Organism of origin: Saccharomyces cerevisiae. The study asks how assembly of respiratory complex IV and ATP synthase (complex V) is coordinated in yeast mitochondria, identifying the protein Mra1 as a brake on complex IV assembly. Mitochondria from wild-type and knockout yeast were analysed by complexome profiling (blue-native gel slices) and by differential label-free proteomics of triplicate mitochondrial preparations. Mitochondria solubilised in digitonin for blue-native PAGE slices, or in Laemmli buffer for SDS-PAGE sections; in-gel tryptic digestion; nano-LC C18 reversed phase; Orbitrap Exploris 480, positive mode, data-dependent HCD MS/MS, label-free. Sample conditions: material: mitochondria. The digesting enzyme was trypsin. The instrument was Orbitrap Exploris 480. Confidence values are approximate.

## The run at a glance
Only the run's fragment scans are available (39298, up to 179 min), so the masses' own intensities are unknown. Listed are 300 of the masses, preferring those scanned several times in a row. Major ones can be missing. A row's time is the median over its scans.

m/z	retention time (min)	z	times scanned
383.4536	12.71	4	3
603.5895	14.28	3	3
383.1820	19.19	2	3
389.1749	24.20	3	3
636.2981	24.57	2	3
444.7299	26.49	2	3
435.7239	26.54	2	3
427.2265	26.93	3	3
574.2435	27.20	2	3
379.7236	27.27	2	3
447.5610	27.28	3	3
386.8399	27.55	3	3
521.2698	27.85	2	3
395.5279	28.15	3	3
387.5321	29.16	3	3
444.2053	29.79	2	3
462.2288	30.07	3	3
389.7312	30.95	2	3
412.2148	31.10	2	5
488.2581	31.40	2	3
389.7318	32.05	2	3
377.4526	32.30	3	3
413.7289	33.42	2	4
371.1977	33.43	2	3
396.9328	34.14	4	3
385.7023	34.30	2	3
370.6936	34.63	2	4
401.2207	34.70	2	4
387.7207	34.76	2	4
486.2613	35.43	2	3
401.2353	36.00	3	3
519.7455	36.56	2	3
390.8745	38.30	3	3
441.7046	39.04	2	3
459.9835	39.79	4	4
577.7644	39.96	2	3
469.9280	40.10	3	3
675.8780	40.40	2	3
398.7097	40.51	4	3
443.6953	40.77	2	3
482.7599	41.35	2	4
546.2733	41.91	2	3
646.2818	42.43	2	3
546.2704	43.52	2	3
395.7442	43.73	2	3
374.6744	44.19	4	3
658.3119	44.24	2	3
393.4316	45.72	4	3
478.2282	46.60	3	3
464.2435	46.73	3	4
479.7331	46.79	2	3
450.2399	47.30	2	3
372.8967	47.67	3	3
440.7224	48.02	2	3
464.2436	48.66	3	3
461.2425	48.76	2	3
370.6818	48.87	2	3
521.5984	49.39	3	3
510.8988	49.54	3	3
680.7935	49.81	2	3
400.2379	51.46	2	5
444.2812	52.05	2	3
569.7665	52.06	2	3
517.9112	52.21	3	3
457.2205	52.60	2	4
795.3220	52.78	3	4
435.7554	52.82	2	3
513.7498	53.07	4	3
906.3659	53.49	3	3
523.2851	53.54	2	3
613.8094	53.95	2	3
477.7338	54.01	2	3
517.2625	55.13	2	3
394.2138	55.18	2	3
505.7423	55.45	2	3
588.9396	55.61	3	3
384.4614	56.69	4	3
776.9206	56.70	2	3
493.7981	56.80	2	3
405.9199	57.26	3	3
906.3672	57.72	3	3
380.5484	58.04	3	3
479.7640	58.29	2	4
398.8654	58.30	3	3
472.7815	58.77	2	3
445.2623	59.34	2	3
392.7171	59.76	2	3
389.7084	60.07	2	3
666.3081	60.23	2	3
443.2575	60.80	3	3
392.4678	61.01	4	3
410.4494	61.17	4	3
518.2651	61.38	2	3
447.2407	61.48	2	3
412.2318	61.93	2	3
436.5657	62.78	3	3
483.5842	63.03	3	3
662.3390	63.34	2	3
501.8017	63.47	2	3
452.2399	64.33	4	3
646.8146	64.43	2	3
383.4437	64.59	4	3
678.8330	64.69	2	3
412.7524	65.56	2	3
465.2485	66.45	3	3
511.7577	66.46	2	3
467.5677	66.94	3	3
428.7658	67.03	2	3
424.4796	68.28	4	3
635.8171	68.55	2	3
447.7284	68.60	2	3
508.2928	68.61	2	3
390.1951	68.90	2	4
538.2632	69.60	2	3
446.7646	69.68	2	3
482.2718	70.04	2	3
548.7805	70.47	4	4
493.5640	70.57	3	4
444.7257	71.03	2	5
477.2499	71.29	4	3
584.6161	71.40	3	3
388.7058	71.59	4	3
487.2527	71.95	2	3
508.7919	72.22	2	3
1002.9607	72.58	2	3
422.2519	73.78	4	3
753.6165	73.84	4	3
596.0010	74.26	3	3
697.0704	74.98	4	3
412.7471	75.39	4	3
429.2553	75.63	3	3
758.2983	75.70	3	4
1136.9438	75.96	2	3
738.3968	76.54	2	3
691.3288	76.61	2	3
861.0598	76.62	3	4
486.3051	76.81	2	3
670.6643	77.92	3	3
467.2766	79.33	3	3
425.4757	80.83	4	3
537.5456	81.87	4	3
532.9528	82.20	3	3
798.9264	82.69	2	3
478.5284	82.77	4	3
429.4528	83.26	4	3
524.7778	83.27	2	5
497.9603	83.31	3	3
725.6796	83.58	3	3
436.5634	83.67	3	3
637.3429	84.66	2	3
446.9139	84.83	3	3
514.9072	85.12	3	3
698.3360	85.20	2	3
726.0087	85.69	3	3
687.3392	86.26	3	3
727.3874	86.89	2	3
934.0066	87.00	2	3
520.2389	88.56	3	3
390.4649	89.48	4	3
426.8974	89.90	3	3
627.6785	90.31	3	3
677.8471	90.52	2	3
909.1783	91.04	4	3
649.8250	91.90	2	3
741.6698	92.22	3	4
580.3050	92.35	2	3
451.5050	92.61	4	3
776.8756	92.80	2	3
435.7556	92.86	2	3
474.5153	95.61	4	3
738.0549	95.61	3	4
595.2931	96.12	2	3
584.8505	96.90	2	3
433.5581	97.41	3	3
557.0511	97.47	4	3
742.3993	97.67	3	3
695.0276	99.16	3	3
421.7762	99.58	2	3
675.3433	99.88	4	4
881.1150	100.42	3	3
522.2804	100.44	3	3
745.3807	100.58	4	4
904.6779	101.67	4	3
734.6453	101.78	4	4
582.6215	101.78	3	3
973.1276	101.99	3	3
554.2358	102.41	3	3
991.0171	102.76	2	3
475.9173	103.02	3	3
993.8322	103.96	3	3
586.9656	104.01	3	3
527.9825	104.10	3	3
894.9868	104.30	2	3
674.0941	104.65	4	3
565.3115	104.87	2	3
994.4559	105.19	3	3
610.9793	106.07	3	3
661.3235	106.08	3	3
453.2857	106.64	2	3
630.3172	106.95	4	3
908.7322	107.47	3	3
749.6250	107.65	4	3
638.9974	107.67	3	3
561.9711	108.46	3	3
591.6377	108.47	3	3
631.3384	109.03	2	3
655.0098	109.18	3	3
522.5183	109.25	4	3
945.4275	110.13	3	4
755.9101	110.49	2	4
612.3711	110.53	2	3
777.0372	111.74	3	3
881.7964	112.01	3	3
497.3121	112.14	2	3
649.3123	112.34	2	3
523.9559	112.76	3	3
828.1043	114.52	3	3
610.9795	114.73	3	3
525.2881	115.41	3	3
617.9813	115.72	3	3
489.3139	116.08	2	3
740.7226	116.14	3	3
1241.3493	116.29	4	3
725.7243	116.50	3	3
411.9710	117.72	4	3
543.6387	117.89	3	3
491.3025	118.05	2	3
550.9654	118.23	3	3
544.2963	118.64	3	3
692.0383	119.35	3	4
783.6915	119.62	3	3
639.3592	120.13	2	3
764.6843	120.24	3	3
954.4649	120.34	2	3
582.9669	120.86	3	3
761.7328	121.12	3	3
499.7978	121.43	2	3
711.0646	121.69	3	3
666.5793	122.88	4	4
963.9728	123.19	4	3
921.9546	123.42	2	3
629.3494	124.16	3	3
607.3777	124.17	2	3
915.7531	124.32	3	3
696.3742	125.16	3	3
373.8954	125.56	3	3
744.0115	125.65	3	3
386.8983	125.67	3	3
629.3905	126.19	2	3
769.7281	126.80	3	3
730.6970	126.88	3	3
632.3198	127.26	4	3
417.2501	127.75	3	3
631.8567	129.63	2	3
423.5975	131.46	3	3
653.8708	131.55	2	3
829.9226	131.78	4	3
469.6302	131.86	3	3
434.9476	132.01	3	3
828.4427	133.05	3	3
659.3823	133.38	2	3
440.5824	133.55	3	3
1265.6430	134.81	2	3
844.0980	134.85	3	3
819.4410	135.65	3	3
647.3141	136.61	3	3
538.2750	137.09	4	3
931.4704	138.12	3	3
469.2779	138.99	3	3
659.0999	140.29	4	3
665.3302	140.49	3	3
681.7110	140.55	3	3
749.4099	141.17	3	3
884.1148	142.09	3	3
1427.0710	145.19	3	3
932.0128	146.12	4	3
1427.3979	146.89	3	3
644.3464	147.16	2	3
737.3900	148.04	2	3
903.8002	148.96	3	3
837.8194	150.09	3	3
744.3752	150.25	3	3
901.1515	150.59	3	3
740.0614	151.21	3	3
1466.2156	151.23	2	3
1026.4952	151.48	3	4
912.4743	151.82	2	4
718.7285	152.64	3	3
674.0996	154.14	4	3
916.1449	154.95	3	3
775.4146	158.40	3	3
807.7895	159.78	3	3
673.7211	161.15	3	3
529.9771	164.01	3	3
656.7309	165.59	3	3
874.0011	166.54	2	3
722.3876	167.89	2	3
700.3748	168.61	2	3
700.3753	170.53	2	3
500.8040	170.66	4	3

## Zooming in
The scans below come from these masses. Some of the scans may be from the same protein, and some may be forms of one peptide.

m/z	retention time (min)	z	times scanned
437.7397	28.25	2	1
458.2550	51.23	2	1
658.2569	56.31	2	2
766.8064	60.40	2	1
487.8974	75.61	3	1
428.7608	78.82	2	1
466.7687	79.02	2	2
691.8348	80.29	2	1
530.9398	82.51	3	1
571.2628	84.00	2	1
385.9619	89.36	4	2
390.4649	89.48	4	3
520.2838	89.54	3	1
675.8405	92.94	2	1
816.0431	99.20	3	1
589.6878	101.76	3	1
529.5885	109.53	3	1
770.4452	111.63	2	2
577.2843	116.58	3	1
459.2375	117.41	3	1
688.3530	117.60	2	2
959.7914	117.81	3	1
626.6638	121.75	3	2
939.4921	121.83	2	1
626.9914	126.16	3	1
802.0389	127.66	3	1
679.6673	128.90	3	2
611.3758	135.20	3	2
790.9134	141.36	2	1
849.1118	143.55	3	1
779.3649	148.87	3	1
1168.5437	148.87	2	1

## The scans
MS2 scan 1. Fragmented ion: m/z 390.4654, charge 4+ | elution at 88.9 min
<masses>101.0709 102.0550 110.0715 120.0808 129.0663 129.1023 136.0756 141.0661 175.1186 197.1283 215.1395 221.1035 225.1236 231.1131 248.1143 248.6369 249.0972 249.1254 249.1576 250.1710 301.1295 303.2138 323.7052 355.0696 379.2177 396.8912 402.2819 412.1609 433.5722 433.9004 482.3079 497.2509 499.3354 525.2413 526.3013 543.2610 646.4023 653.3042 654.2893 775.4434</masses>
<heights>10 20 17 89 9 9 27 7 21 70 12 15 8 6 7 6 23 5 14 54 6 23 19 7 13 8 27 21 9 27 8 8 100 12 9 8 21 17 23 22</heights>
First choice: ELQHYIEFPVKR - 0.99
What each peak is: 101.07 imm Q; 102.06 a_1; 110.07 imm H; 120.08 imm F; 136.08 imm Y; 175.12 y_1; 197.13 int. PV; 215.14 a_2; 225.12 b_2-H2O; 250.17 y_4++; 301.13 int. HY; 303.21 y_2; 323.71 y_5++; 379.22 y_6-H2O++; 396.89 y_9+++; 402.28 y_3; 482.31 y_4-NH3; 499.34 y_4; 526.30 y_8++; 646.40 y_5; 653.30 b_5-H2O; 654.29 b_5-NH3; 775.44 y_6

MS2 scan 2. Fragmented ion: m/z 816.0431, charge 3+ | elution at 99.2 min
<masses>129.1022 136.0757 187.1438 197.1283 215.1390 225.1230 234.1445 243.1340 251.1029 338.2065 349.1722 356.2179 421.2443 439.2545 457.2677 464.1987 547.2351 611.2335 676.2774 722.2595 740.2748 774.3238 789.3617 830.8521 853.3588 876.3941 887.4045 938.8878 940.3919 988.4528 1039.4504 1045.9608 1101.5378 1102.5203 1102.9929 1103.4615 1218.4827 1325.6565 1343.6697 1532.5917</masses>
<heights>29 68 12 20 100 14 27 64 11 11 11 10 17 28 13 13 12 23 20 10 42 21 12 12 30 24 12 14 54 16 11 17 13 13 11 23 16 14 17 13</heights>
First choice: ELLTLSEKGDAADYSLEM[Oxidation]DDSK - 0.99
What each peak is: 129.10 y_1-H2O; 136.08 imm Y; 215.14 a_2; 225.12 b_2-H2O; 234.14 y_2; 243.13 b_2; 251.10 int. YS; 338.21 b_3-H2O; 349.17 y_3; 356.22 b_3; 439.25 b_4-H2O; 457.27 b_4; 464.20 y_4; 547.24 y_5-CH4SO; 611.23 y_5; 676.28 y_6-CH4SO; 722.26 y_6-H2O; 740.27 y_6; 789.36 y_7-CH4SO; 830.85 y_15++; 853.36 y_7; 876.39 y_8-CH4SO; 938.89 y_17++; 940.39 y_8; 1039.45 y_9-CH4SO; 1045.96 y_19++; 1103.46 y_9; 1218.48 y_10; 1325.66 b_13-H2O; 1343.67 b_13; 1532.59 y_14

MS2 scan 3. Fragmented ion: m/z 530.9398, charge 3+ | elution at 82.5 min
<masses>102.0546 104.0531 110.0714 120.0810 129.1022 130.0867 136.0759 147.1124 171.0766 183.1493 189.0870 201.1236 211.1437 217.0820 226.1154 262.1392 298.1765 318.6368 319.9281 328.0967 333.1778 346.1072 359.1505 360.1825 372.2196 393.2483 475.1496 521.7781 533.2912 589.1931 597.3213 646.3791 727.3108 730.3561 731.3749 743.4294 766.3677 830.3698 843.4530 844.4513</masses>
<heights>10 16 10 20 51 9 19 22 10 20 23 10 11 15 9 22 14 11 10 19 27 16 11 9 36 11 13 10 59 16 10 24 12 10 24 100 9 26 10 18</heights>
First choice: ESM[Oxidation]ENKLPLSLADK - 0.99
What each peak is: 102.05 a_1; 104.05 imm M; 129.10 y_1-H2O; 130.09 y_1-NH3; 147.11 y_1; 183.15 int. LP-CO; 189.09 a_2; 201.12 int. LS; 211.14 int. LP; 217.08 b_2; 262.14 y_2; 298.18 int. PLS; 333.18 y_3; 346.11 b_3-H2O; 359.15 b_6-H2O++; 372.22 y_7++; 475.15 b_4-H2O; 533.29 y_5; 589.19 b_5-H2O; 597.32 int. PLSLAD; 646.38 y_6; 731.37 y_13++; 743.43 y_7; 830.37 b_7-H2O

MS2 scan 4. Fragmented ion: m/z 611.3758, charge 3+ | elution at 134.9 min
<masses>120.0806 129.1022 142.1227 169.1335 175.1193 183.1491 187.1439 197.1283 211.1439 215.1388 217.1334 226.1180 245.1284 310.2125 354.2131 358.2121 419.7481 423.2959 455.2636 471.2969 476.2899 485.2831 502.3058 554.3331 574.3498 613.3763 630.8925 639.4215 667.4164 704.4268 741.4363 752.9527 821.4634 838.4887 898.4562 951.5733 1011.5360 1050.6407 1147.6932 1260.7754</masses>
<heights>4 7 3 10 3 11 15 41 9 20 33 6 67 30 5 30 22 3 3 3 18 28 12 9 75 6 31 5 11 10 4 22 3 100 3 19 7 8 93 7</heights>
First choice: no confident match

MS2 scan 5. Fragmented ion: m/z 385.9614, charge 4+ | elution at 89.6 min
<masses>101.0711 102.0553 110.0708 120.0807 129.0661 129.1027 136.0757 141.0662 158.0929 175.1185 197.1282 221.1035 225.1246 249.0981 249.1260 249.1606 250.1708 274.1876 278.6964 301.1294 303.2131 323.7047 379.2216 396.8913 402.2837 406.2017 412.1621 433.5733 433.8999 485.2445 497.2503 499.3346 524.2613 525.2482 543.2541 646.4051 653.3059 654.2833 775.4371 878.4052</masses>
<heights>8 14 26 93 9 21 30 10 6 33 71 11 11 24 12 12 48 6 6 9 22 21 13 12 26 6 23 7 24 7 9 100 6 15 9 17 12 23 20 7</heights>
Against scan 1, the neutral mass is about 18.02 Da lighter. Recurring here: scan 1's y_2, y_3, y_4, y_4++, y_5, y_5++, y_6 and y_9+++.
First choice: [Glu->pyro-Glu]-ELQHYIEFPVKR - 0.65
What each peak is: 101.07 imm Q; 102.06 imm E; 110.07 imm H; 120.08 imm F; 136.08 imm Y; 158.09 y_1-NH3; 175.12 y_1; 197.13 a_2; 225.12 b_2; 250.17 y_4++; 301.13 int. HY; 303.21 y_2; 323.70 y_5++; 379.22 y_6-H2O++; 396.89 y_9+++; 402.28 y_3; 499.33 y_4; 543.25 int. HYIE; 646.41 y_5; 653.31 b_5; 775.44 y_6; 878.41 b_7-NH3

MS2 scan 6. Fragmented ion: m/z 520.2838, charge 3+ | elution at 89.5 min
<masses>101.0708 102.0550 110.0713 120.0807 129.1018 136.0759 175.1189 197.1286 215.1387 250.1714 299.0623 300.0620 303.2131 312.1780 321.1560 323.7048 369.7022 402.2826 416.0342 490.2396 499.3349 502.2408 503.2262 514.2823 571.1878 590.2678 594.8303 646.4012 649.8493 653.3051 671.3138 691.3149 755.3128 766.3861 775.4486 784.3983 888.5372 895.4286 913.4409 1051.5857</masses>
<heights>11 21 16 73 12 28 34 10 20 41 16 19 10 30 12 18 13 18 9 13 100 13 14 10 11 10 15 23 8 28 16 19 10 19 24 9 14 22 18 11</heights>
The same neutral mass as scan 1, in a different charge state. The peaks in common include scan 1's y_1, y_2, y_3, y_4, y_4++, y_5, y_5++ and y_6.
First choice: ELQHYIEFPVKR - 0.99
What each peak is: 101.07 imm Q; 102.06 a_1; 110.07 imm H; 120.08 imm F; 136.08 imm Y; 175.12 y_1; 197.13 int. PV; 215.14 a_2; 250.17 y_4++; 303.21 y_2; 323.70 y_5++; 402.28 y_3; 490.24 b_4-H2O; 499.33 y_4; 514.28 precursor-H2O+++; 594.83 y_9++; 646.40 y_5; 649.85 y_10-H2O++; 653.31 b_5-H2O; 671.31 b_5; 766.39 b_6-H2O; 775.45 y_6; 784.40 b_6; 888.54 y_7; 895.43 b_7-H2O; 913.44 b_7; 1051.59 y_8

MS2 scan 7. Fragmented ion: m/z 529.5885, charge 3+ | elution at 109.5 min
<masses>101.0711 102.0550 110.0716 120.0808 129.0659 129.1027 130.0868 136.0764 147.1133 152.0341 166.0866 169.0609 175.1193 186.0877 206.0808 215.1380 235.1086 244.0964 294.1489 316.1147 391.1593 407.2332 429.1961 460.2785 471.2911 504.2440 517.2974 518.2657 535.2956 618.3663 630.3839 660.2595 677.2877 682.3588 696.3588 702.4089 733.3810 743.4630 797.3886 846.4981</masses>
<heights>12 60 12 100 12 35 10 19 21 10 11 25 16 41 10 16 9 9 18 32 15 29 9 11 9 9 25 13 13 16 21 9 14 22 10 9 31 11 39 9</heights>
First choice: GQFTNELDFQLM[Oxidation]K - 0.99
What each peak is: 101.07 imm Q; 102.06 imm E; 120.08 imm F; 129.10 y_1-H2O; 130.09 y_1-NH3; 147.11 y_1; 169.06 b_2-NH3; 186.09 b_2; 294.15 y_2; 391.16 int. DFQ; 407.23 y_3; 471.29 y_4-CH4SO; 504.24 int. LDFQ; 518.27 y_4-NH3; 535.30 y_4; 618.37 y_5-CH4SO; 660.26 b_6-NH3; 677.29 b_6; 682.36 y_5; 797.39 y_6

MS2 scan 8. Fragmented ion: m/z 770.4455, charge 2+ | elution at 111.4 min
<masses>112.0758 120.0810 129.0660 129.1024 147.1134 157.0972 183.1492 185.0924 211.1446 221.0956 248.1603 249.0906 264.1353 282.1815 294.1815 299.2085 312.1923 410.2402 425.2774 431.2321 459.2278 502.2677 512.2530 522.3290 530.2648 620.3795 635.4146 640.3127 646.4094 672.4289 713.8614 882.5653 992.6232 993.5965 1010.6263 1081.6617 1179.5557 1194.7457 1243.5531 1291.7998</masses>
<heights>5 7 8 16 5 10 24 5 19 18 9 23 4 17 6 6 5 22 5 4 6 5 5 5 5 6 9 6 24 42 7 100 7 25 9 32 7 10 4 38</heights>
First choice: M[Oxidation]TPLAQPLPTLLTK - 0.99
What each peak is: 129.10 y_1-H2O; 147.11 y_1; 183.15 int. PL-CO; 185.09 b_2-CH4SO; 211.14 int. PL; 221.10 a_2; 248.16 y_2; 249.09 b_2; 282.18 int. PLA; 294.18 int. TPL-H2O; 312.19 int. TPL; 410.24 int. PLAQ; 425.28 int. LPTL; 431.23 a_4; 459.23 b_4; 502.27 a_5; 512.25 b_5-H2O; 522.33 int. PLPTL; 530.26 b_5; 620.38 int. PLAQPL; 635.41 int. PLPTLL; 640.31 b_6-H2O; 646.41 y_12++; 672.43 y_6; 882.57 y_8; 992.62 y_9-H2O; 993.60 y_9-NH3; 1010.63 y_9; 1081.66 y_10; 1194.75 y_11; 1291.80 y_12

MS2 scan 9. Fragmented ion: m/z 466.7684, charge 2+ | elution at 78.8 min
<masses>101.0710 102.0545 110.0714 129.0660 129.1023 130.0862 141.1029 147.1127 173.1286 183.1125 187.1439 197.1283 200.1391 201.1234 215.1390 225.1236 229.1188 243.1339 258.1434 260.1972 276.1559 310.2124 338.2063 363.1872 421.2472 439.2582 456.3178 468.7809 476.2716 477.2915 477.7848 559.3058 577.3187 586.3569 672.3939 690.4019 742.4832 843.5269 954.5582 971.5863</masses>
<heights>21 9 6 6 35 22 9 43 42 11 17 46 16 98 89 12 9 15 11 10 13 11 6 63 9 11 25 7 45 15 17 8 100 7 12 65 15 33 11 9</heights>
First choice: ELLTLSEK - 0.98
What each peak is: 102.05 a_1; 129.10 y_1-H2O; 130.09 y_1-NH3; 147.11 y_1; 173.13 int. LS-CO; 183.11 int. LS-H2O; 201.12 int. LS; 215.14 a_2; 225.12 b_2-H2O; 243.13 b_2; 258.14 y_2-H2O; 276.16 y_2; 338.21 b_3-H2O; 363.19 y_3; 439.26 b_4-H2O; 476.27 y_4; 559.31 y_5-H2O; 577.32 y_5; 672.39 y_6-H2O; 690.40 y_6

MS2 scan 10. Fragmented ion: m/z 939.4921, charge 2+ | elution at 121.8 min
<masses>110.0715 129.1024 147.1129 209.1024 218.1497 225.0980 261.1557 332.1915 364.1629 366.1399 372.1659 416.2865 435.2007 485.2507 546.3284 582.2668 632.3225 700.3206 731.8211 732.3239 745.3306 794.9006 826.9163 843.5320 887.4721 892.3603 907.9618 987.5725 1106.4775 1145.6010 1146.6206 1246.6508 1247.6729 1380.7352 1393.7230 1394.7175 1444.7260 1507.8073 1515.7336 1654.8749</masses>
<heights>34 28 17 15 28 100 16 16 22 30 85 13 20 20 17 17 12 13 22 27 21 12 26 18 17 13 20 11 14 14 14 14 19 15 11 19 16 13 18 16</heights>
First choice: SHFLFTSDNGLITIAGGK - 0.99
What each peak is: 110.07 imm H; 129.10 y_1-H2O; 147.11 y_1; 225.10 b_2; 261.16 y_3; 332.19 y_4; 372.17 b_3; 485.25 b_4; 546.33 y_6; 632.32 b_5; 887.47 y_17-NH3++; 1106.48 b_10; 1145.60 y_12; 1246.65 y_13; 1393.72 y_14; 1394.72 y_14 isotope

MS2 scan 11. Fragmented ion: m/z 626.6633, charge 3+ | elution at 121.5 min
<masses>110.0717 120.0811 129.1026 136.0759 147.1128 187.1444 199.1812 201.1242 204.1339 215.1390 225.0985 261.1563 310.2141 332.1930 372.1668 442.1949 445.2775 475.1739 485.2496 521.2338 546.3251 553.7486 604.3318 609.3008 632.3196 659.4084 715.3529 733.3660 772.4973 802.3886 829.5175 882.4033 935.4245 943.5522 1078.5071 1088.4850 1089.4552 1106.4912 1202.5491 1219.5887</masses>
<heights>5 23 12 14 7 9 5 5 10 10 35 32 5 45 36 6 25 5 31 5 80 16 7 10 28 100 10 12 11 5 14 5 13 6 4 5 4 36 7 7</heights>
Same neutral mass as scan 10, at another charge and at about the same time. The peaks in common include scan 10's b_3, b_4, b_5, b_10, y_1, y_3, y_4 and y_6.
First choice: SHFLFTSDNGLITIAGGK - 0.99
What each peak is: 110.07 imm H; 120.08 imm F; 129.10 y_1-H2O; 147.11 y_1; 187.14 int. IT-CO; 204.13 y_2; 215.14 int. IT; 225.10 b_2; 261.16 y_3; 332.19 y_4; 372.17 b_3; 445.28 y_5; 485.25 b_4; 546.33 y_6; 553.75 b_10++; 632.32 b_5; 659.41 y_7; 715.35 b_6-H2O; 733.37 b_6; 772.50 y_8; 802.39 b_7-H2O; 829.52 y_9; 935.42 b_8; 943.55 y_10; 1088.49 b_10-H2O; 1089.46 b_10-NH3; 1106.49 b_10; 1202.55 b_11-NH3

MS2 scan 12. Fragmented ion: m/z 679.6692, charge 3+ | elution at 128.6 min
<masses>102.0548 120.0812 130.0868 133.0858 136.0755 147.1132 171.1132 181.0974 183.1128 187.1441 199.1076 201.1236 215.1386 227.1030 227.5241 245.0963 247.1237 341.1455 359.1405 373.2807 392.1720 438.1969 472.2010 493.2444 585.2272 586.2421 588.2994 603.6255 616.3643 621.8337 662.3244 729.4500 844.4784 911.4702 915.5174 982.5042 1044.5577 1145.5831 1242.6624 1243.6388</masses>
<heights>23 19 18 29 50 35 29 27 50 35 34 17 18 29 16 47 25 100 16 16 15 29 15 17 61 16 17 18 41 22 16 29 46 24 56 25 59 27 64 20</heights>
First choice: [Gln->pyro-Glu]-QVPENPM[Oxidation]PTEADIQDILK - 0.99
What each peak is: 102.05 imm E; 130.09 y_1-NH3; 147.11 y_1; 183.11 a_2; 187.14 y_3++; 341.15 int. PEN; 359.14 int. NPM[Oxidation]; 373.28 y_3; 438.20 int. PENP; 472.20 int. DIQD; 616.36 y_5; 621.83 y_11++; 729.45 y_6; 844.48 y_7; 915.52 y_8; 1044.56 y_9; 1242.66 y_11

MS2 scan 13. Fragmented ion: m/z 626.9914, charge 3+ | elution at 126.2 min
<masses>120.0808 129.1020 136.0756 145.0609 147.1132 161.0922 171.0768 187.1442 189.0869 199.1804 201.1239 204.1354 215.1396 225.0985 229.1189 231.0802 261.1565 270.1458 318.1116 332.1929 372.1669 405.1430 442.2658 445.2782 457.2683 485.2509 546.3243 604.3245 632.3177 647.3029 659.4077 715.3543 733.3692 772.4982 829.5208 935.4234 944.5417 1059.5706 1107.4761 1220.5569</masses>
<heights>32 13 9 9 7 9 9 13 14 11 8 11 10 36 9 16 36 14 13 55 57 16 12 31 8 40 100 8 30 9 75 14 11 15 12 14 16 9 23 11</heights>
Relative to scan 10, the neutral mass is about 0.98 Da heavier. The peaks in common include that scan's b_2, b_3, b_4, b_5, y_1, y_3, y_4 and y_6. Shifted by that mass: scan 10's b_10 to 1107.48.
First choice: SHFLFTSDN[Deamidated]GLITIAGGK - 0.99
What each peak is: 120.08 imm F; 129.10 y_1-H2O; 147.11 y_1; 161.09 int. TS-CO; 171.08 int. TS-H2O; 187.14 int. IT-CO; 189.09 int. TS; 204.14 y_2; 215.14 int. IT; 225.10 b_2; 261.16 y_3; 332.19 y_4; 372.17 b_3; 445.28 y_5; 485.25 b_4; 546.32 y_6; 604.32 a_5; 632.32 b_5; 659.41 y_7; 715.35 b_6-H2O; 733.37 b_6; 772.50 y_8; 829.52 y_9; 935.42 b_8; 944.54 y_10; 1059.57 y_11; 1107.48 b_10; 1220.56 b_11

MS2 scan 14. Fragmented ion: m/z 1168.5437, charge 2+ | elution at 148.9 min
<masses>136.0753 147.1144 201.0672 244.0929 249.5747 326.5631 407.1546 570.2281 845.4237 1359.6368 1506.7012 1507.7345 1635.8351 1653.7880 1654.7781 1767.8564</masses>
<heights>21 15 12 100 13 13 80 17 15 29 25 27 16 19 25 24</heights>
First choice: DQYYLFFNDYNSLTEYIK - 0.90
What each peak is: 136.08 imm Y; 147.11 y_1; 244.09 b_2; 407.15 b_3; 570.23 b_4; 1359.64 y_11; 1506.70 y_12; 1653.79 y_13; 1654.78 y_13 isotope

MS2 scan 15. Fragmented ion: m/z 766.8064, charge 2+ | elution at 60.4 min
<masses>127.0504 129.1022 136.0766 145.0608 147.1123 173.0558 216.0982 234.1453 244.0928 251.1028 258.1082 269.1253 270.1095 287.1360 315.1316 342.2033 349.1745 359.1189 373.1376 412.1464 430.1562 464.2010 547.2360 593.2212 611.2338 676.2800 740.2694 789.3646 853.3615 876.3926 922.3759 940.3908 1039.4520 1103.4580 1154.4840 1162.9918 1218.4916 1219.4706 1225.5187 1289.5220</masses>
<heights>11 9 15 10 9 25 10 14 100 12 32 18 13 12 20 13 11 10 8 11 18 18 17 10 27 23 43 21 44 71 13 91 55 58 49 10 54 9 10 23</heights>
Relative to scan 2, this peptide measures about 913.51 Da lighter. The peaks in common include that scan's y_3, y_4, y_5, y_6, y_7, y_8, y_9 and y_10. Moved by the same mass: that scan's b_13 to 430.16 (b_5 here).
First choice: GDAADYSLEM[Oxidation]DDSK - 0.99
What each peak is: 129.10 y_1-H2O; 136.08 imm Y; 145.06 a_2; 147.11 y_1; 173.06 b_2; 216.10 a_3; 234.15 y_2; 244.09 b_3; 251.10 int. YS; 258.11 int. DAA; 287.14 a_4; 315.13 b_4; 349.17 y_3; 373.14 int. DAAD; 412.15 b_5-H2O; 430.16 b_5; 464.20 y_4; 547.24 y_5-CH4SO; 593.22 b_6; 611.23 y_5; 676.28 y_6-CH4SO; 740.27 y_6; 789.36 y_7-CH4SO; 853.36 y_7; 876.39 y_8-CH4SO; 922.38 b_9; 940.39 y_8; 1039.45 y_9-CH4SO; 1103.46 y_9; 1154.48 y_10-CH4SO; 1218.49 y_10; 1225.52 y_11-CH4SO; 1289.52 y_11

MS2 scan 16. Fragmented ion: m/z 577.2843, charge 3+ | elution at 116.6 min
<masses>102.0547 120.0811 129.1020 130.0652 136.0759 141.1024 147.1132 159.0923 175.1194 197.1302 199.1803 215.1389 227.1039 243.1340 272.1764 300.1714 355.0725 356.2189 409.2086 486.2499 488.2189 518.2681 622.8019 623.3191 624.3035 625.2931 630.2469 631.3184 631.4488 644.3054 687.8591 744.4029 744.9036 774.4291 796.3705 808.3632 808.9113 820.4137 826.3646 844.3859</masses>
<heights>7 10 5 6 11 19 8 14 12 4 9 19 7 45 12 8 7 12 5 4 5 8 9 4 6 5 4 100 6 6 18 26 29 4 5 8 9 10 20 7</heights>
First choice: not identified

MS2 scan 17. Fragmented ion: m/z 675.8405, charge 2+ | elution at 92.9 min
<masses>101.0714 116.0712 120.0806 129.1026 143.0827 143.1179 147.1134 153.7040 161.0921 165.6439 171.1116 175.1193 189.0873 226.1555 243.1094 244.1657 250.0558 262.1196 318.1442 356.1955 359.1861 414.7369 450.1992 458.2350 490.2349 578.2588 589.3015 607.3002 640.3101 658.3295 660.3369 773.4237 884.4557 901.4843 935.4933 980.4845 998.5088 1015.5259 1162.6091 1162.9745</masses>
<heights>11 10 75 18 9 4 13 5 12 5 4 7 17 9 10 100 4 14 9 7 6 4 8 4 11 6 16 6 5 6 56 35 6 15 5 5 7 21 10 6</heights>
First choice: STFNQIAVMDPK - 0.99
What each peak is: 101.07 imm Q; 120.08 imm F; 129.10 y_1-H2O; 143.12 int. AV-CO; 147.11 y_1; 161.09 a_2; 171.11 int. AV; 189.09 b_2; 226.16 y_2-H2O; 243.11 int. NQ; 244.17 y_2; 262.12 int. FN; 318.14 b_3-H2O; 356.20 int. NQI; 450.20 b_4; 490.23 y_4; 578.26 b_5; 589.30 y_5; 660.34 y_6; 773.42 y_7; 884.46 y_8-NH3; 901.48 y_8; 998.51 y_9-NH3; 1015.53 y_9

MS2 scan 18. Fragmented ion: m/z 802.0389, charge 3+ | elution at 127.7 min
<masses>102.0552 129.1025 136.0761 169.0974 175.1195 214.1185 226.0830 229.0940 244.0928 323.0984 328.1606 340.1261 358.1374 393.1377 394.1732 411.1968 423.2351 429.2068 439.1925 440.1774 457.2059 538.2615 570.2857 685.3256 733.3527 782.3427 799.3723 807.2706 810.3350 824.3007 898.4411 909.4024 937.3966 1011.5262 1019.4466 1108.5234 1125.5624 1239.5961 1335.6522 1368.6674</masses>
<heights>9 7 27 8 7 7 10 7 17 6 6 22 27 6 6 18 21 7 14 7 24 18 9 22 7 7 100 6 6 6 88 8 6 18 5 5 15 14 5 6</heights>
First choice: ENNVIYSSEENNLVNFDTFR - 0.99
What each peak is: 102.06 a_1; 136.08 imm Y; 175.12 y_1; 214.12 int. NV; 226.08 b_2-H2O; 229.09 int. NN; 244.09 b_2; 328.16 int. NNV; 340.13 b_3-H2O; 358.14 b_3; 423.24 y_3; 429.21 a_4; 439.19 b_4-H2O; 440.18 b_4-NH3; 457.21 b_4; 538.26 y_4; 570.29 b_5; 685.33 y_5; 733.35 b_6; 782.34 y_6-NH3; 799.37 y_6; 898.44 y_7; 909.40 y_15-NH3++; 1011.53 y_8; 1019.45 b_9-NH3; 1108.52 y_9-NH3; 1125.56 y_9; 1239.60 y_10; 1368.67 y_11

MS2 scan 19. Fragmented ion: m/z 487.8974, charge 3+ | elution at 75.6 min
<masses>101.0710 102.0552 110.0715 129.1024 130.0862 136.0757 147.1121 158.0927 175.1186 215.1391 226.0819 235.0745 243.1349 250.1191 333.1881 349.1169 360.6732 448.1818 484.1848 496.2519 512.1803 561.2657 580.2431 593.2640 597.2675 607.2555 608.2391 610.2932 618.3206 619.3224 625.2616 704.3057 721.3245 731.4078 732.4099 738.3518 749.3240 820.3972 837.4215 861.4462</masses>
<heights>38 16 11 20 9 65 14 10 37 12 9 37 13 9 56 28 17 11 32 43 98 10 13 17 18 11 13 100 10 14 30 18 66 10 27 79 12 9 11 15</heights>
First choice: M[Oxidation]SNYLVQNYGTR - 0.99
What each peak is: 101.07 imm Q; 136.08 imm Y; 158.09 y_1-NH3; 175.12 y_1; 235.07 b_2; 333.19 y_3; 349.12 b_3; 360.67 y_6-H2O++; 448.18 b_4-CH4SO; 484.18 a_4; 496.25 y_4; 512.18 b_4; 561.27 b_5-CH4SO; 593.26 y_5-NH3; 597.27 a_5; 607.26 b_5-H2O; 608.24 b_5-NH3; 610.29 y_5; 625.26 b_5; 721.32 y_6-NH3; 738.35 y_6; 820.40 y_7-NH3; 837.42 y_7

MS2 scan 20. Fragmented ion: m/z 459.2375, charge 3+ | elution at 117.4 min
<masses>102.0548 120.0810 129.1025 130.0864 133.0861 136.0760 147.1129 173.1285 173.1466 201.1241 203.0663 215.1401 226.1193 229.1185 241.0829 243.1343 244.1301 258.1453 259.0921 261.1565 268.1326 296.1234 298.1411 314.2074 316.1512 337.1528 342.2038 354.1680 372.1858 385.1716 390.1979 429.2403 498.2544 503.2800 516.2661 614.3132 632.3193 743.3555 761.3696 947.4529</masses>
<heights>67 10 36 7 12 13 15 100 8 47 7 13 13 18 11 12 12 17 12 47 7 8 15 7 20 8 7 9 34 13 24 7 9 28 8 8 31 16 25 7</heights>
First choice: SILDSVEEIENK - 0.99
What each peak is: 102.05 imm E; 129.10 y_1-H2O; 130.09 y_1-NH3; 147.11 y_1; 173.13 a_2; 201.12 b_2; 203.07 int. DS; 215.14 int. EI-CO; 229.12 int. LD; 241.08 int. EE-H2O; 243.13 int. EI; 244.13 y_2-NH3; 259.09 int. EE; 261.16 y_2; 298.14 int. LDS-H2O; 314.21 b_3; 316.15 int. LDS; 342.20 int. ILD; 372.19 y_3-H2O; 390.20 y_3; 429.24 b_4; 498.25 b_5-H2O; 503.28 y_4; 516.27 b_5; 614.31 y_5-H2O; 632.32 y_5; 743.36 y_6-H2O; 761.37 y_6; 947.45 y_8

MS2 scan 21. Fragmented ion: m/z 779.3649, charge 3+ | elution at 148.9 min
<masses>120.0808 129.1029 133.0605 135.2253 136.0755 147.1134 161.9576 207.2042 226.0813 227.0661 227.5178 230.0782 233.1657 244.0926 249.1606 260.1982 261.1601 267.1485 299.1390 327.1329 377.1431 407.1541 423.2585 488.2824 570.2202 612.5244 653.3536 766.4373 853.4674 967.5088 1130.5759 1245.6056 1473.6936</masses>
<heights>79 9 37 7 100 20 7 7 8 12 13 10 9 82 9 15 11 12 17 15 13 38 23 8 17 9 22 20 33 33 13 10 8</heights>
Same neutral mass as scan 14, in a different charge state and at about the same time. The peaks in common include that scan's b_2, b_3, b_4 and y_1.
First choice: DQYYLFFNDYNSLTEYIK - 0.99
What each peak is: 120.08 imm F; 129.10 y_1-H2O; 136.08 imm Y; 147.11 y_1; 226.08 b_2-H2O; 227.07 b_2-NH3; 230.08 int. ND; 233.17 int. LF-CO; 244.09 b_2; 260.20 y_2; 261.16 int. LF; 299.14 int. YY-CO; 327.13 int. YY; 377.14 int. FND; 407.15 b_3; 423.26 y_3; 570.22 b_4; 653.35 y_5; 766.44 y_6; 853.47 y_7; 967.51 y_8; 1130.58 y_9; 1245.61 y_10

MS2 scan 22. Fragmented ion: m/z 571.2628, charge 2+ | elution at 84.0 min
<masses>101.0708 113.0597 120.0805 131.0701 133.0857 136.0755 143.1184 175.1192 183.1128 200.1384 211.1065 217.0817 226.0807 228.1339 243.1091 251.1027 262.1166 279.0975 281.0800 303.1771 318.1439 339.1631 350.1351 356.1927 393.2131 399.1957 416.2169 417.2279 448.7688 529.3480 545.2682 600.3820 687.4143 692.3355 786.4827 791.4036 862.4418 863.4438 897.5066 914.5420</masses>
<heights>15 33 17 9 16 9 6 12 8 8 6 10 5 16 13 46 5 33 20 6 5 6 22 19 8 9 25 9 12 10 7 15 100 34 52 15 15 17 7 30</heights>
First choice: STFNQIAVM[Oxidation]D - 0.45
What each peak is: 101.07 imm Q; 120.08 imm F; 217.08 y_2-CH4SO; 281.08 y_2; 318.14 b_3-H2O; 692.34 y_6

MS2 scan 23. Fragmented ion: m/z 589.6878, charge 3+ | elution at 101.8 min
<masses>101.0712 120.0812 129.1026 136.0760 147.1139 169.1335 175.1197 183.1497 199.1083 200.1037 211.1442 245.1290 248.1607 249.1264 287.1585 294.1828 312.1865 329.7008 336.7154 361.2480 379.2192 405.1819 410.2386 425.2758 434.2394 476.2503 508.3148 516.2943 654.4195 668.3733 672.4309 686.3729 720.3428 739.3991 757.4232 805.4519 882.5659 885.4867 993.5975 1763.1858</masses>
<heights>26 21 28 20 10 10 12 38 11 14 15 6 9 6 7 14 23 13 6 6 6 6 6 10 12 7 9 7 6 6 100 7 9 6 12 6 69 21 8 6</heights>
Against scan 8, this peptide measures about 227.17 Da heavier. Shared peaks include that scan's y_1, y_2, y_6 and y_8. Shifted by that mass: that scan's b_2 to 476.25 (b_4 here), b_5 to 757.42 (b_7 here).
First choice: VKM[Oxidation]TPLAQPLPTLLTK - 0.99
What each peak is: 101.07 imm Q; 129.10 y_1-H2O; 147.11 y_1; 199.11 int. TP; 200.10 int. AQ; 211.14 b_2-NH3; 248.16 y_2; 287.16 b_5++; 336.72 y_6++; 361.25 y_3; 379.22 b_7++; 410.24 int. PLAQ; 425.28 int. LPTL; 434.24 b_8-H2O++; 476.25 b_4; 654.42 y_6-H2O; 668.37 b_6-H2O; 672.43 y_6; 757.42 b_7; 882.57 y_8; 885.49 b_8; 993.60 y_9-NH3

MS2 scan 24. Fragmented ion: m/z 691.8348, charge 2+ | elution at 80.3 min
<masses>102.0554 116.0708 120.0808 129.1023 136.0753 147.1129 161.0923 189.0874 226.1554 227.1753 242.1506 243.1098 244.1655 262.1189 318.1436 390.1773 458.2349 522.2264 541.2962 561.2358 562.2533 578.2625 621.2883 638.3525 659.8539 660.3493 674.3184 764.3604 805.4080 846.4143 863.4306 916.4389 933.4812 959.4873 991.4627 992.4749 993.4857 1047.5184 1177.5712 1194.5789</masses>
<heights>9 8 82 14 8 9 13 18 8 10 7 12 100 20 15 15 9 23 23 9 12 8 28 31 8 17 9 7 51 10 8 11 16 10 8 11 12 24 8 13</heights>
Against scan 17, the neutral mass is about 31.99 Da heavier. The peaks in common include scan 17's b_2, b_5, y_1 and y_2. Moved by the same mass: that scan's y_4 to 522.23, y_5 to 621.29, y_7 to 805.41, y_8 to 933.48, y_9 to 1047.52.
First choice: STFNQIAVM[Dioxidation]DPK - 0.85
What each peak is: 120.08 imm F; 129.10 y_1-H2O; 147.11 y_1; 161.09 a_2; 189.09 b_2; 226.16 y_2-H2O; 242.15 int. QI; 243.11 int. NQ; 244.17 y_2; 262.12 int. FN; 318.14 b_3-H2O; 390.18 int. FNQ; 458.23 y_8-H2O++; 522.23 y_4; 561.24 b_5-NH3; 578.26 b_5; 621.29 y_5; 674.32 b_6-NH3; 805.41 y_7; 916.44 y_8-NH3; 933.48 y_8; 1047.52 y_9; 1177.57 y_10-NH3; 1194.58 y_10

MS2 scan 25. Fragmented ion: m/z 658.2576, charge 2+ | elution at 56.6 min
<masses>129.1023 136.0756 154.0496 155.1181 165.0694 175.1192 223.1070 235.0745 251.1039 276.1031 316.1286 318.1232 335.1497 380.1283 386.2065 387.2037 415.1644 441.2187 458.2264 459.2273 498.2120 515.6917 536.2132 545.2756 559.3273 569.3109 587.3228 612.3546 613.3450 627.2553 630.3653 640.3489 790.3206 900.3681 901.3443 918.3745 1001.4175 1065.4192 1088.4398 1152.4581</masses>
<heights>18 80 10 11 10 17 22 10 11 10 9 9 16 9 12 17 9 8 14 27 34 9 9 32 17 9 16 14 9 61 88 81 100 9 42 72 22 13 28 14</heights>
First choice: YSM[Oxidation]QYEYC[Carbamidomethyl]R - 0.99
What each peak is: 136.08 imm Y; 175.12 y_1; 223.11 a_2; 235.07 int. SM[Oxidation]; 251.10 b_2; 276.10 int. M[Oxidation]Q; 318.12 y_2-NH3; 335.15 y_2; 380.13 b_3-H2O; 498.21 y_3; 627.26 y_4; 790.32 y_5; 900.37 y_6-H2O; 901.34 y_6-NH3; 918.37 y_6; 1001.42 y_7-CH4SO; 1065.42 y_7; 1152.46 y_8

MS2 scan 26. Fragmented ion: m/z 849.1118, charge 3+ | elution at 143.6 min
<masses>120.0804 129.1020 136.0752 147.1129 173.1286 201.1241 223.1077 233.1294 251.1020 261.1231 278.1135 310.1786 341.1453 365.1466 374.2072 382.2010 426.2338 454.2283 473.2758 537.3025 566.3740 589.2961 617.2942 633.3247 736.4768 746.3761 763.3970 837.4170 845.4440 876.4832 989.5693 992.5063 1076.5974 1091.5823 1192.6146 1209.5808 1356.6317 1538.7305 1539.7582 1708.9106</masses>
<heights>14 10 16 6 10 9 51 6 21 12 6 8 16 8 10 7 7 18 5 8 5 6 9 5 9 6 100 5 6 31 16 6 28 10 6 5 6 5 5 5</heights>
First choice: SYNPYLVKEDFLSILPENLYK - 0.99
What each peak is: 120.08 imm F; 129.10 y_1-H2O; 136.08 imm Y; 147.11 y_1; 173.13 int. LS-CO; 201.12 int. LS; 223.11 a_2; 233.13 int. PY-CO; 251.10 b_2; 261.12 int. PY; 278.11 int. YN; 310.18 y_2; 341.15 int. PEN; 365.15 b_3; 374.21 int. PYL; 382.20 y_6++; 454.23 int. LPEN; 473.28 int. PYLV; 537.30 y_4; 617.29 int. PENLY; 746.38 y_6-NH3; 763.40 y_6; 837.42 b_7; 876.48 y_7; 989.57 y_8; 1076.60 y_9; 1209.58 b_10; 1356.63 b_11; 1538.73 b_13-H2O; 1539.76 b_13-NH3; 1708.91 y_14

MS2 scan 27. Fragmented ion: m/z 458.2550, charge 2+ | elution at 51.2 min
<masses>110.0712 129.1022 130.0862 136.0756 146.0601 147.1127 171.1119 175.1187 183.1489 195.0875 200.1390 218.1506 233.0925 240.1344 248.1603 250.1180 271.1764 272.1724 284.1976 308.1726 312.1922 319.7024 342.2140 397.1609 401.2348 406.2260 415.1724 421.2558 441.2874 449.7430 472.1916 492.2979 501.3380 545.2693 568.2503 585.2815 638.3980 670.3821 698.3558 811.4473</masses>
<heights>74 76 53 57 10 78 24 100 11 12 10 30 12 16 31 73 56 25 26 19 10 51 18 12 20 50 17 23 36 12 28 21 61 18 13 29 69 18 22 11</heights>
First choice: NYHGLLAK - 0.99
What each peak is: 110.07 imm H; 129.10 y_1-H2O; 130.09 y_1-NH3; 136.08 imm Y; 147.11 y_1; 171.11 int. GL; 195.09 int. HG; 200.14 y_2-H2O; 218.15 y_2; 250.12 a_2; 284.20 int. GLL; 308.17 int. HGL; 319.70 y_6++; 397.16 b_3-H2O; 401.23 y_7++; 415.17 b_3; 421.26 int. HGLL; 449.74 precursor-NH3++; 472.19 b_4; 501.34 y_5; 568.25 b_5-NH3; 585.28 b_5; 638.40 y_6; 698.36 b_6

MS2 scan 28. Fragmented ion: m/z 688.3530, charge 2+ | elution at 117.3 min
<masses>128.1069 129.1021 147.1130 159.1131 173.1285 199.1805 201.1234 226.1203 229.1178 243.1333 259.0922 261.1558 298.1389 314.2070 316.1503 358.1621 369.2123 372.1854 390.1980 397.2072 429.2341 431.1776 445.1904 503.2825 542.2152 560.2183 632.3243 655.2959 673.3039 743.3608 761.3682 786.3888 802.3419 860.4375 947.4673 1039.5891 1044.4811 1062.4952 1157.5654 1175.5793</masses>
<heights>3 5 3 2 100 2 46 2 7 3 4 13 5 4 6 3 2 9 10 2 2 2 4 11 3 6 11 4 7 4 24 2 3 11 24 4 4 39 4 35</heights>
Same neutral mass as scan 20, at another charge and at about the same time. Recurring here: scan 20's b_4, y_1, y_2, y_3, y_4, y_5, y_6 and y_8.
First choice: SILDSVEEIENK - 0.99
What each peak is: 129.10 y_1-H2O; 147.11 y_1; 173.13 a_2; 201.12 b_2; 229.12 int. LD; 243.13 int. EI; 259.09 int. EE; 261.16 y_2; 298.14 int. LDS-H2O; 314.21 b_3; 316.15 int. LDS; 358.16 int. VEE; 372.19 y_3-H2O; 390.20 y_3; 429.23 b_4; 431.18 int. DSVE; 445.19 int. SVEE; 503.28 y_4; 632.32 y_5; 743.36 y_6-H2O; 761.37 y_6; 860.44 y_7; 947.47 y_8; 1044.48 y_9-H2O; 1062.50 y_9; 1157.57 y_10-H2O; 1175.58 y_10

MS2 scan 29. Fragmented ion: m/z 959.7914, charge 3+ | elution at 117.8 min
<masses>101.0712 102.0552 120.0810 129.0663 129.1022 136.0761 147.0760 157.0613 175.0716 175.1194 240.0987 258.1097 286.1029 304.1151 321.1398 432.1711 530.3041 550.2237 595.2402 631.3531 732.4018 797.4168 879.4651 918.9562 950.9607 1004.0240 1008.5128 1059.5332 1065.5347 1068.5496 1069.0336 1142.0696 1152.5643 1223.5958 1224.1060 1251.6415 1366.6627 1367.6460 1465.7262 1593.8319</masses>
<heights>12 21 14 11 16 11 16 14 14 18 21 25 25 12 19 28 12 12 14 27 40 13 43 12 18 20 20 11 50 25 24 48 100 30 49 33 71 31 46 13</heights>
First choice: SSEQYFEGLNEKVDVSGEFTTNQLR - 0.99
What each peak is: 101.07 imm Q; 102.06 imm E; 120.08 imm F; 136.08 imm Y; 147.08 a_2; 157.06 b_2-H2O; 175.07 b_2; 175.12 y_1; 240.10 int. EQ-H2O; 258.11 int. EQ; 286.10 b_3-H2O; 304.12 b_3; 432.17 b_4; 530.30 y_4; 595.24 b_5; 631.35 y_5; 732.40 y_6; 797.42 y_14++; 879.47 y_7; 918.96 y_16++; 1004.02 y_18++; 1008.51 y_8; 1059.53 y_19-H2O++; 1065.53 y_9; 1068.55 y_19++; 1142.07 y_20++; 1152.56 y_10; 1223.60 y_21++; 1224.11 y_21++ isotope; 1251.64 y_11; 1366.66 y_12; 1465.73 y_13; 1593.83 y_14

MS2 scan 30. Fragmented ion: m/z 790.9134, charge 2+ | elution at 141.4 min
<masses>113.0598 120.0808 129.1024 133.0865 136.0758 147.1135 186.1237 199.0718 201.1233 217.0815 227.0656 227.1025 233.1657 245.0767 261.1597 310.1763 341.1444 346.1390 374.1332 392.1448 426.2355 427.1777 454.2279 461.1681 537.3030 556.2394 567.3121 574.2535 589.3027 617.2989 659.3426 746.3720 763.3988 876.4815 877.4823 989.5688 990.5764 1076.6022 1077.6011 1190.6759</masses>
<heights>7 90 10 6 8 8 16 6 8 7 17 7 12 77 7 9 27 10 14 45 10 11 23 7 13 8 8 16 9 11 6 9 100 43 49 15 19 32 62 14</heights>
Against scan 26, the neutral mass is about 964.50 Da lighter. Recurring here: scan 26's y_1, y_2, y_4, y_6, y_7, y_8 and y_9. Moved by the same mass: scan 26's b_10 to 245.08 (b_2 here).
First choice: EDFLSILPENLYK - 0.99
What each peak is: 120.08 imm F; 129.10 y_1-H2O; 136.08 imm Y; 147.11 y_1; 201.12 int. LS; 217.08 a_2; 227.07 b_2-H2O; 227.10 int. PE; 233.17 int. FL-CO; 245.08 b_2; 261.16 int. FL; 310.18 y_2; 341.14 int. PEN; 374.13 b_3-H2O; 392.14 b_3; 454.23 int. LPEN; 537.30 y_4; 574.25 b_5-H2O; 746.37 y_6-NH3; 763.40 y_6; 876.48 y_7; 989.57 y_8; 990.58 y_8 isotope; 1076.60 y_9

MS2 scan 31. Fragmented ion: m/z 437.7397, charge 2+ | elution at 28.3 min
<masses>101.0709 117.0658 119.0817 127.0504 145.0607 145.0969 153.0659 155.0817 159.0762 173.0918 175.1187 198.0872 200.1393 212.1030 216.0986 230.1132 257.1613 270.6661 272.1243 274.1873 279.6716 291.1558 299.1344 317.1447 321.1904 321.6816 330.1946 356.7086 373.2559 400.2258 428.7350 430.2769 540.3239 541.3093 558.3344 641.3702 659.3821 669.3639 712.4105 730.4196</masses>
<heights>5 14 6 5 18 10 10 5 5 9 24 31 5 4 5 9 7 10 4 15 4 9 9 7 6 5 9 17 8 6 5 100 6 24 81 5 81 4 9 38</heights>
First choice: GSATQGVVR - 0.99
What each peak is: 101.07 imm Q; 117.07 a_2; 127.05 b_2-H2O; 145.06 b_2; 145.10 int. AT-CO; 155.08 int. AT-H2O; 159.08 int. SA; 173.09 int. AT; 175.12 y_1; 198.09 b_3-H2O; 212.10 int. TQ-H2O; 216.10 b_3; 230.11 int. TQ; 257.16 y_2-NH3; 274.19 y_2; 279.67 y_5++; 299.13 b_4-H2O; 317.14 b_4; 321.19 y_6-H2O++; 321.68 y_6-NH3++; 330.19 y_6++; 356.71 y_7-H2O++; 373.26 y_3; 400.23 y_8-H2O++; 428.74 precursor-H2O++; 430.28 y_4; 541.31 y_5-NH3; 558.33 y_5; 641.37 y_6-H2O; 659.38 y_6; 712.41 y_7-H2O; 730.42 y_7

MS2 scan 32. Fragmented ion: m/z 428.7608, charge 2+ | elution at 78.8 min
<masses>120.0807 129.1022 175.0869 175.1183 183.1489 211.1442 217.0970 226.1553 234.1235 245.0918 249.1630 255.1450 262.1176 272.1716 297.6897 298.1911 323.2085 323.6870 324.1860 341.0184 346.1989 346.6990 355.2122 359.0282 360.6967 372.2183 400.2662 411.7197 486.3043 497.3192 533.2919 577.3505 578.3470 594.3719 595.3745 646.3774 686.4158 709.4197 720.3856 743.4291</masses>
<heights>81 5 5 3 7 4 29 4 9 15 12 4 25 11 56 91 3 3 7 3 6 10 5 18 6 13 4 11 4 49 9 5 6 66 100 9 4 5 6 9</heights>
Relative to scan 3, the neutral mass is about 734.29 Da lighter. Recurring here: that scan's y_5, y_6, y_7 and y_7++.
First choice: LPLSLADK - 0.95
What each peak is: 129.10 y_1-H2O; 183.15 a_2; 211.14 b_2; 372.22 y_7++; 533.29 y_5; 595.37 b_6; 646.38 y_6; 743.43 y_7

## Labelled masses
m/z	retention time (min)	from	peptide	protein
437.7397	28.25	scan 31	GSATQGVVR	GUT2
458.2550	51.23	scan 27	NYHGLLAK	PET54
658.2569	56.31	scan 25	YSM[Oxidation]QYEYC[Carbamidomethyl]R	GUT2
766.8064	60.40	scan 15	GDAADYSLEM[Oxidation]DDSK	PET54
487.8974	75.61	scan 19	M[Oxidation]SNYLVQNYGTR	GUT2
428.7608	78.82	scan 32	LPLSLADK	GUT2
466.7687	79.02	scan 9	ELLTLSEK	PET54
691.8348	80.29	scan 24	STFNQIAVM[Dioxidation]DPK	GUT2
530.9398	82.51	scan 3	ESM[Oxidation]ENKLPLSLADK	GUT2
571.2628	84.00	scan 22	STFNQIAVM[Oxidation]D (only a guess)	GUT2, if the peptide is right
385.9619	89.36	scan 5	[Glu->pyro-Glu]-ELQHYIEFPVKR (uncertain)	GUT2, if the peptide is right
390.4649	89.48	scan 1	ELQHYIEFPVKR	GUT2
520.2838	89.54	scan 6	ELQHYIEFPVKR	GUT2
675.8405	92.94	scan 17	STFNQIAVMDPK	GUT2
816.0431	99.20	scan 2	ELLTLSEKGDAADYSLEM[Oxidation]DDSK	PET54
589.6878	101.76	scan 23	VKM[Oxidation]TPLAQPLPTLLTK	PET54
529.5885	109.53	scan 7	GQFTNELDFQLM[Oxidation]K	PET54
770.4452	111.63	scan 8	M[Oxidation]TPLAQPLPTLLTK	PET54
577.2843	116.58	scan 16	unknown	-
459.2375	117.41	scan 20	SILDSVEEIENK	PET54
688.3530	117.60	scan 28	SILDSVEEIENK	PET54
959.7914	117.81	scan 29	SSEQYFEGLNEKVDVSGEFTTNQLR	PET54
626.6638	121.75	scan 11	SHFLFTSDNGLITIAGGK	GUT2
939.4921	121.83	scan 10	SHFLFTSDNGLITIAGGK	GUT2
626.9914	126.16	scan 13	SHFLFTSDN[Deamidated]GLITIAGGK	GUT2
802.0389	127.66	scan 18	ENNVIYSSEENNLVNFDTFR	GUT2
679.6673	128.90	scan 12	[Gln->pyro-Glu]-QVPENPM[Oxidation]PTEADIQDILK	GUT2
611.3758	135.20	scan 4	unknown	-
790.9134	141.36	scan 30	EDFLSILPENLYK	PET54
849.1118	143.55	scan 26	SYNPYLVKEDFLSILPENLYK	PET54
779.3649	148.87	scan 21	DQYYLFFNDYNSLTEYIK	PET54
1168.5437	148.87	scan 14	DQYYLFFNDYNSLTEYIK	PET54

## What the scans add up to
- Scans 1, 3, 6, 10, 11, 12, 13, 17, 18, 19, 24, 25, 31 and 32: 10 peptides of Glycerol-3-phosphate dehydrogenase, mitochondrial (GUT2, P32191). These scans cover residues 314-325, 379-408, 435-461, 519-530, 540-573 and 583-591 of its 649 residues. Scans 5 and 22 may belong here too.
- Scans 2, 7, 8, 9, 14, 15, 20, 21, 23, 26, 27, 28, 29 and 30: 12 peptides of Protein PET54 (PET54, P10834). These scans cover residues 58-78, 81-93, 104-121, 133-148, 162-198 and 256-285 of its 293 residues.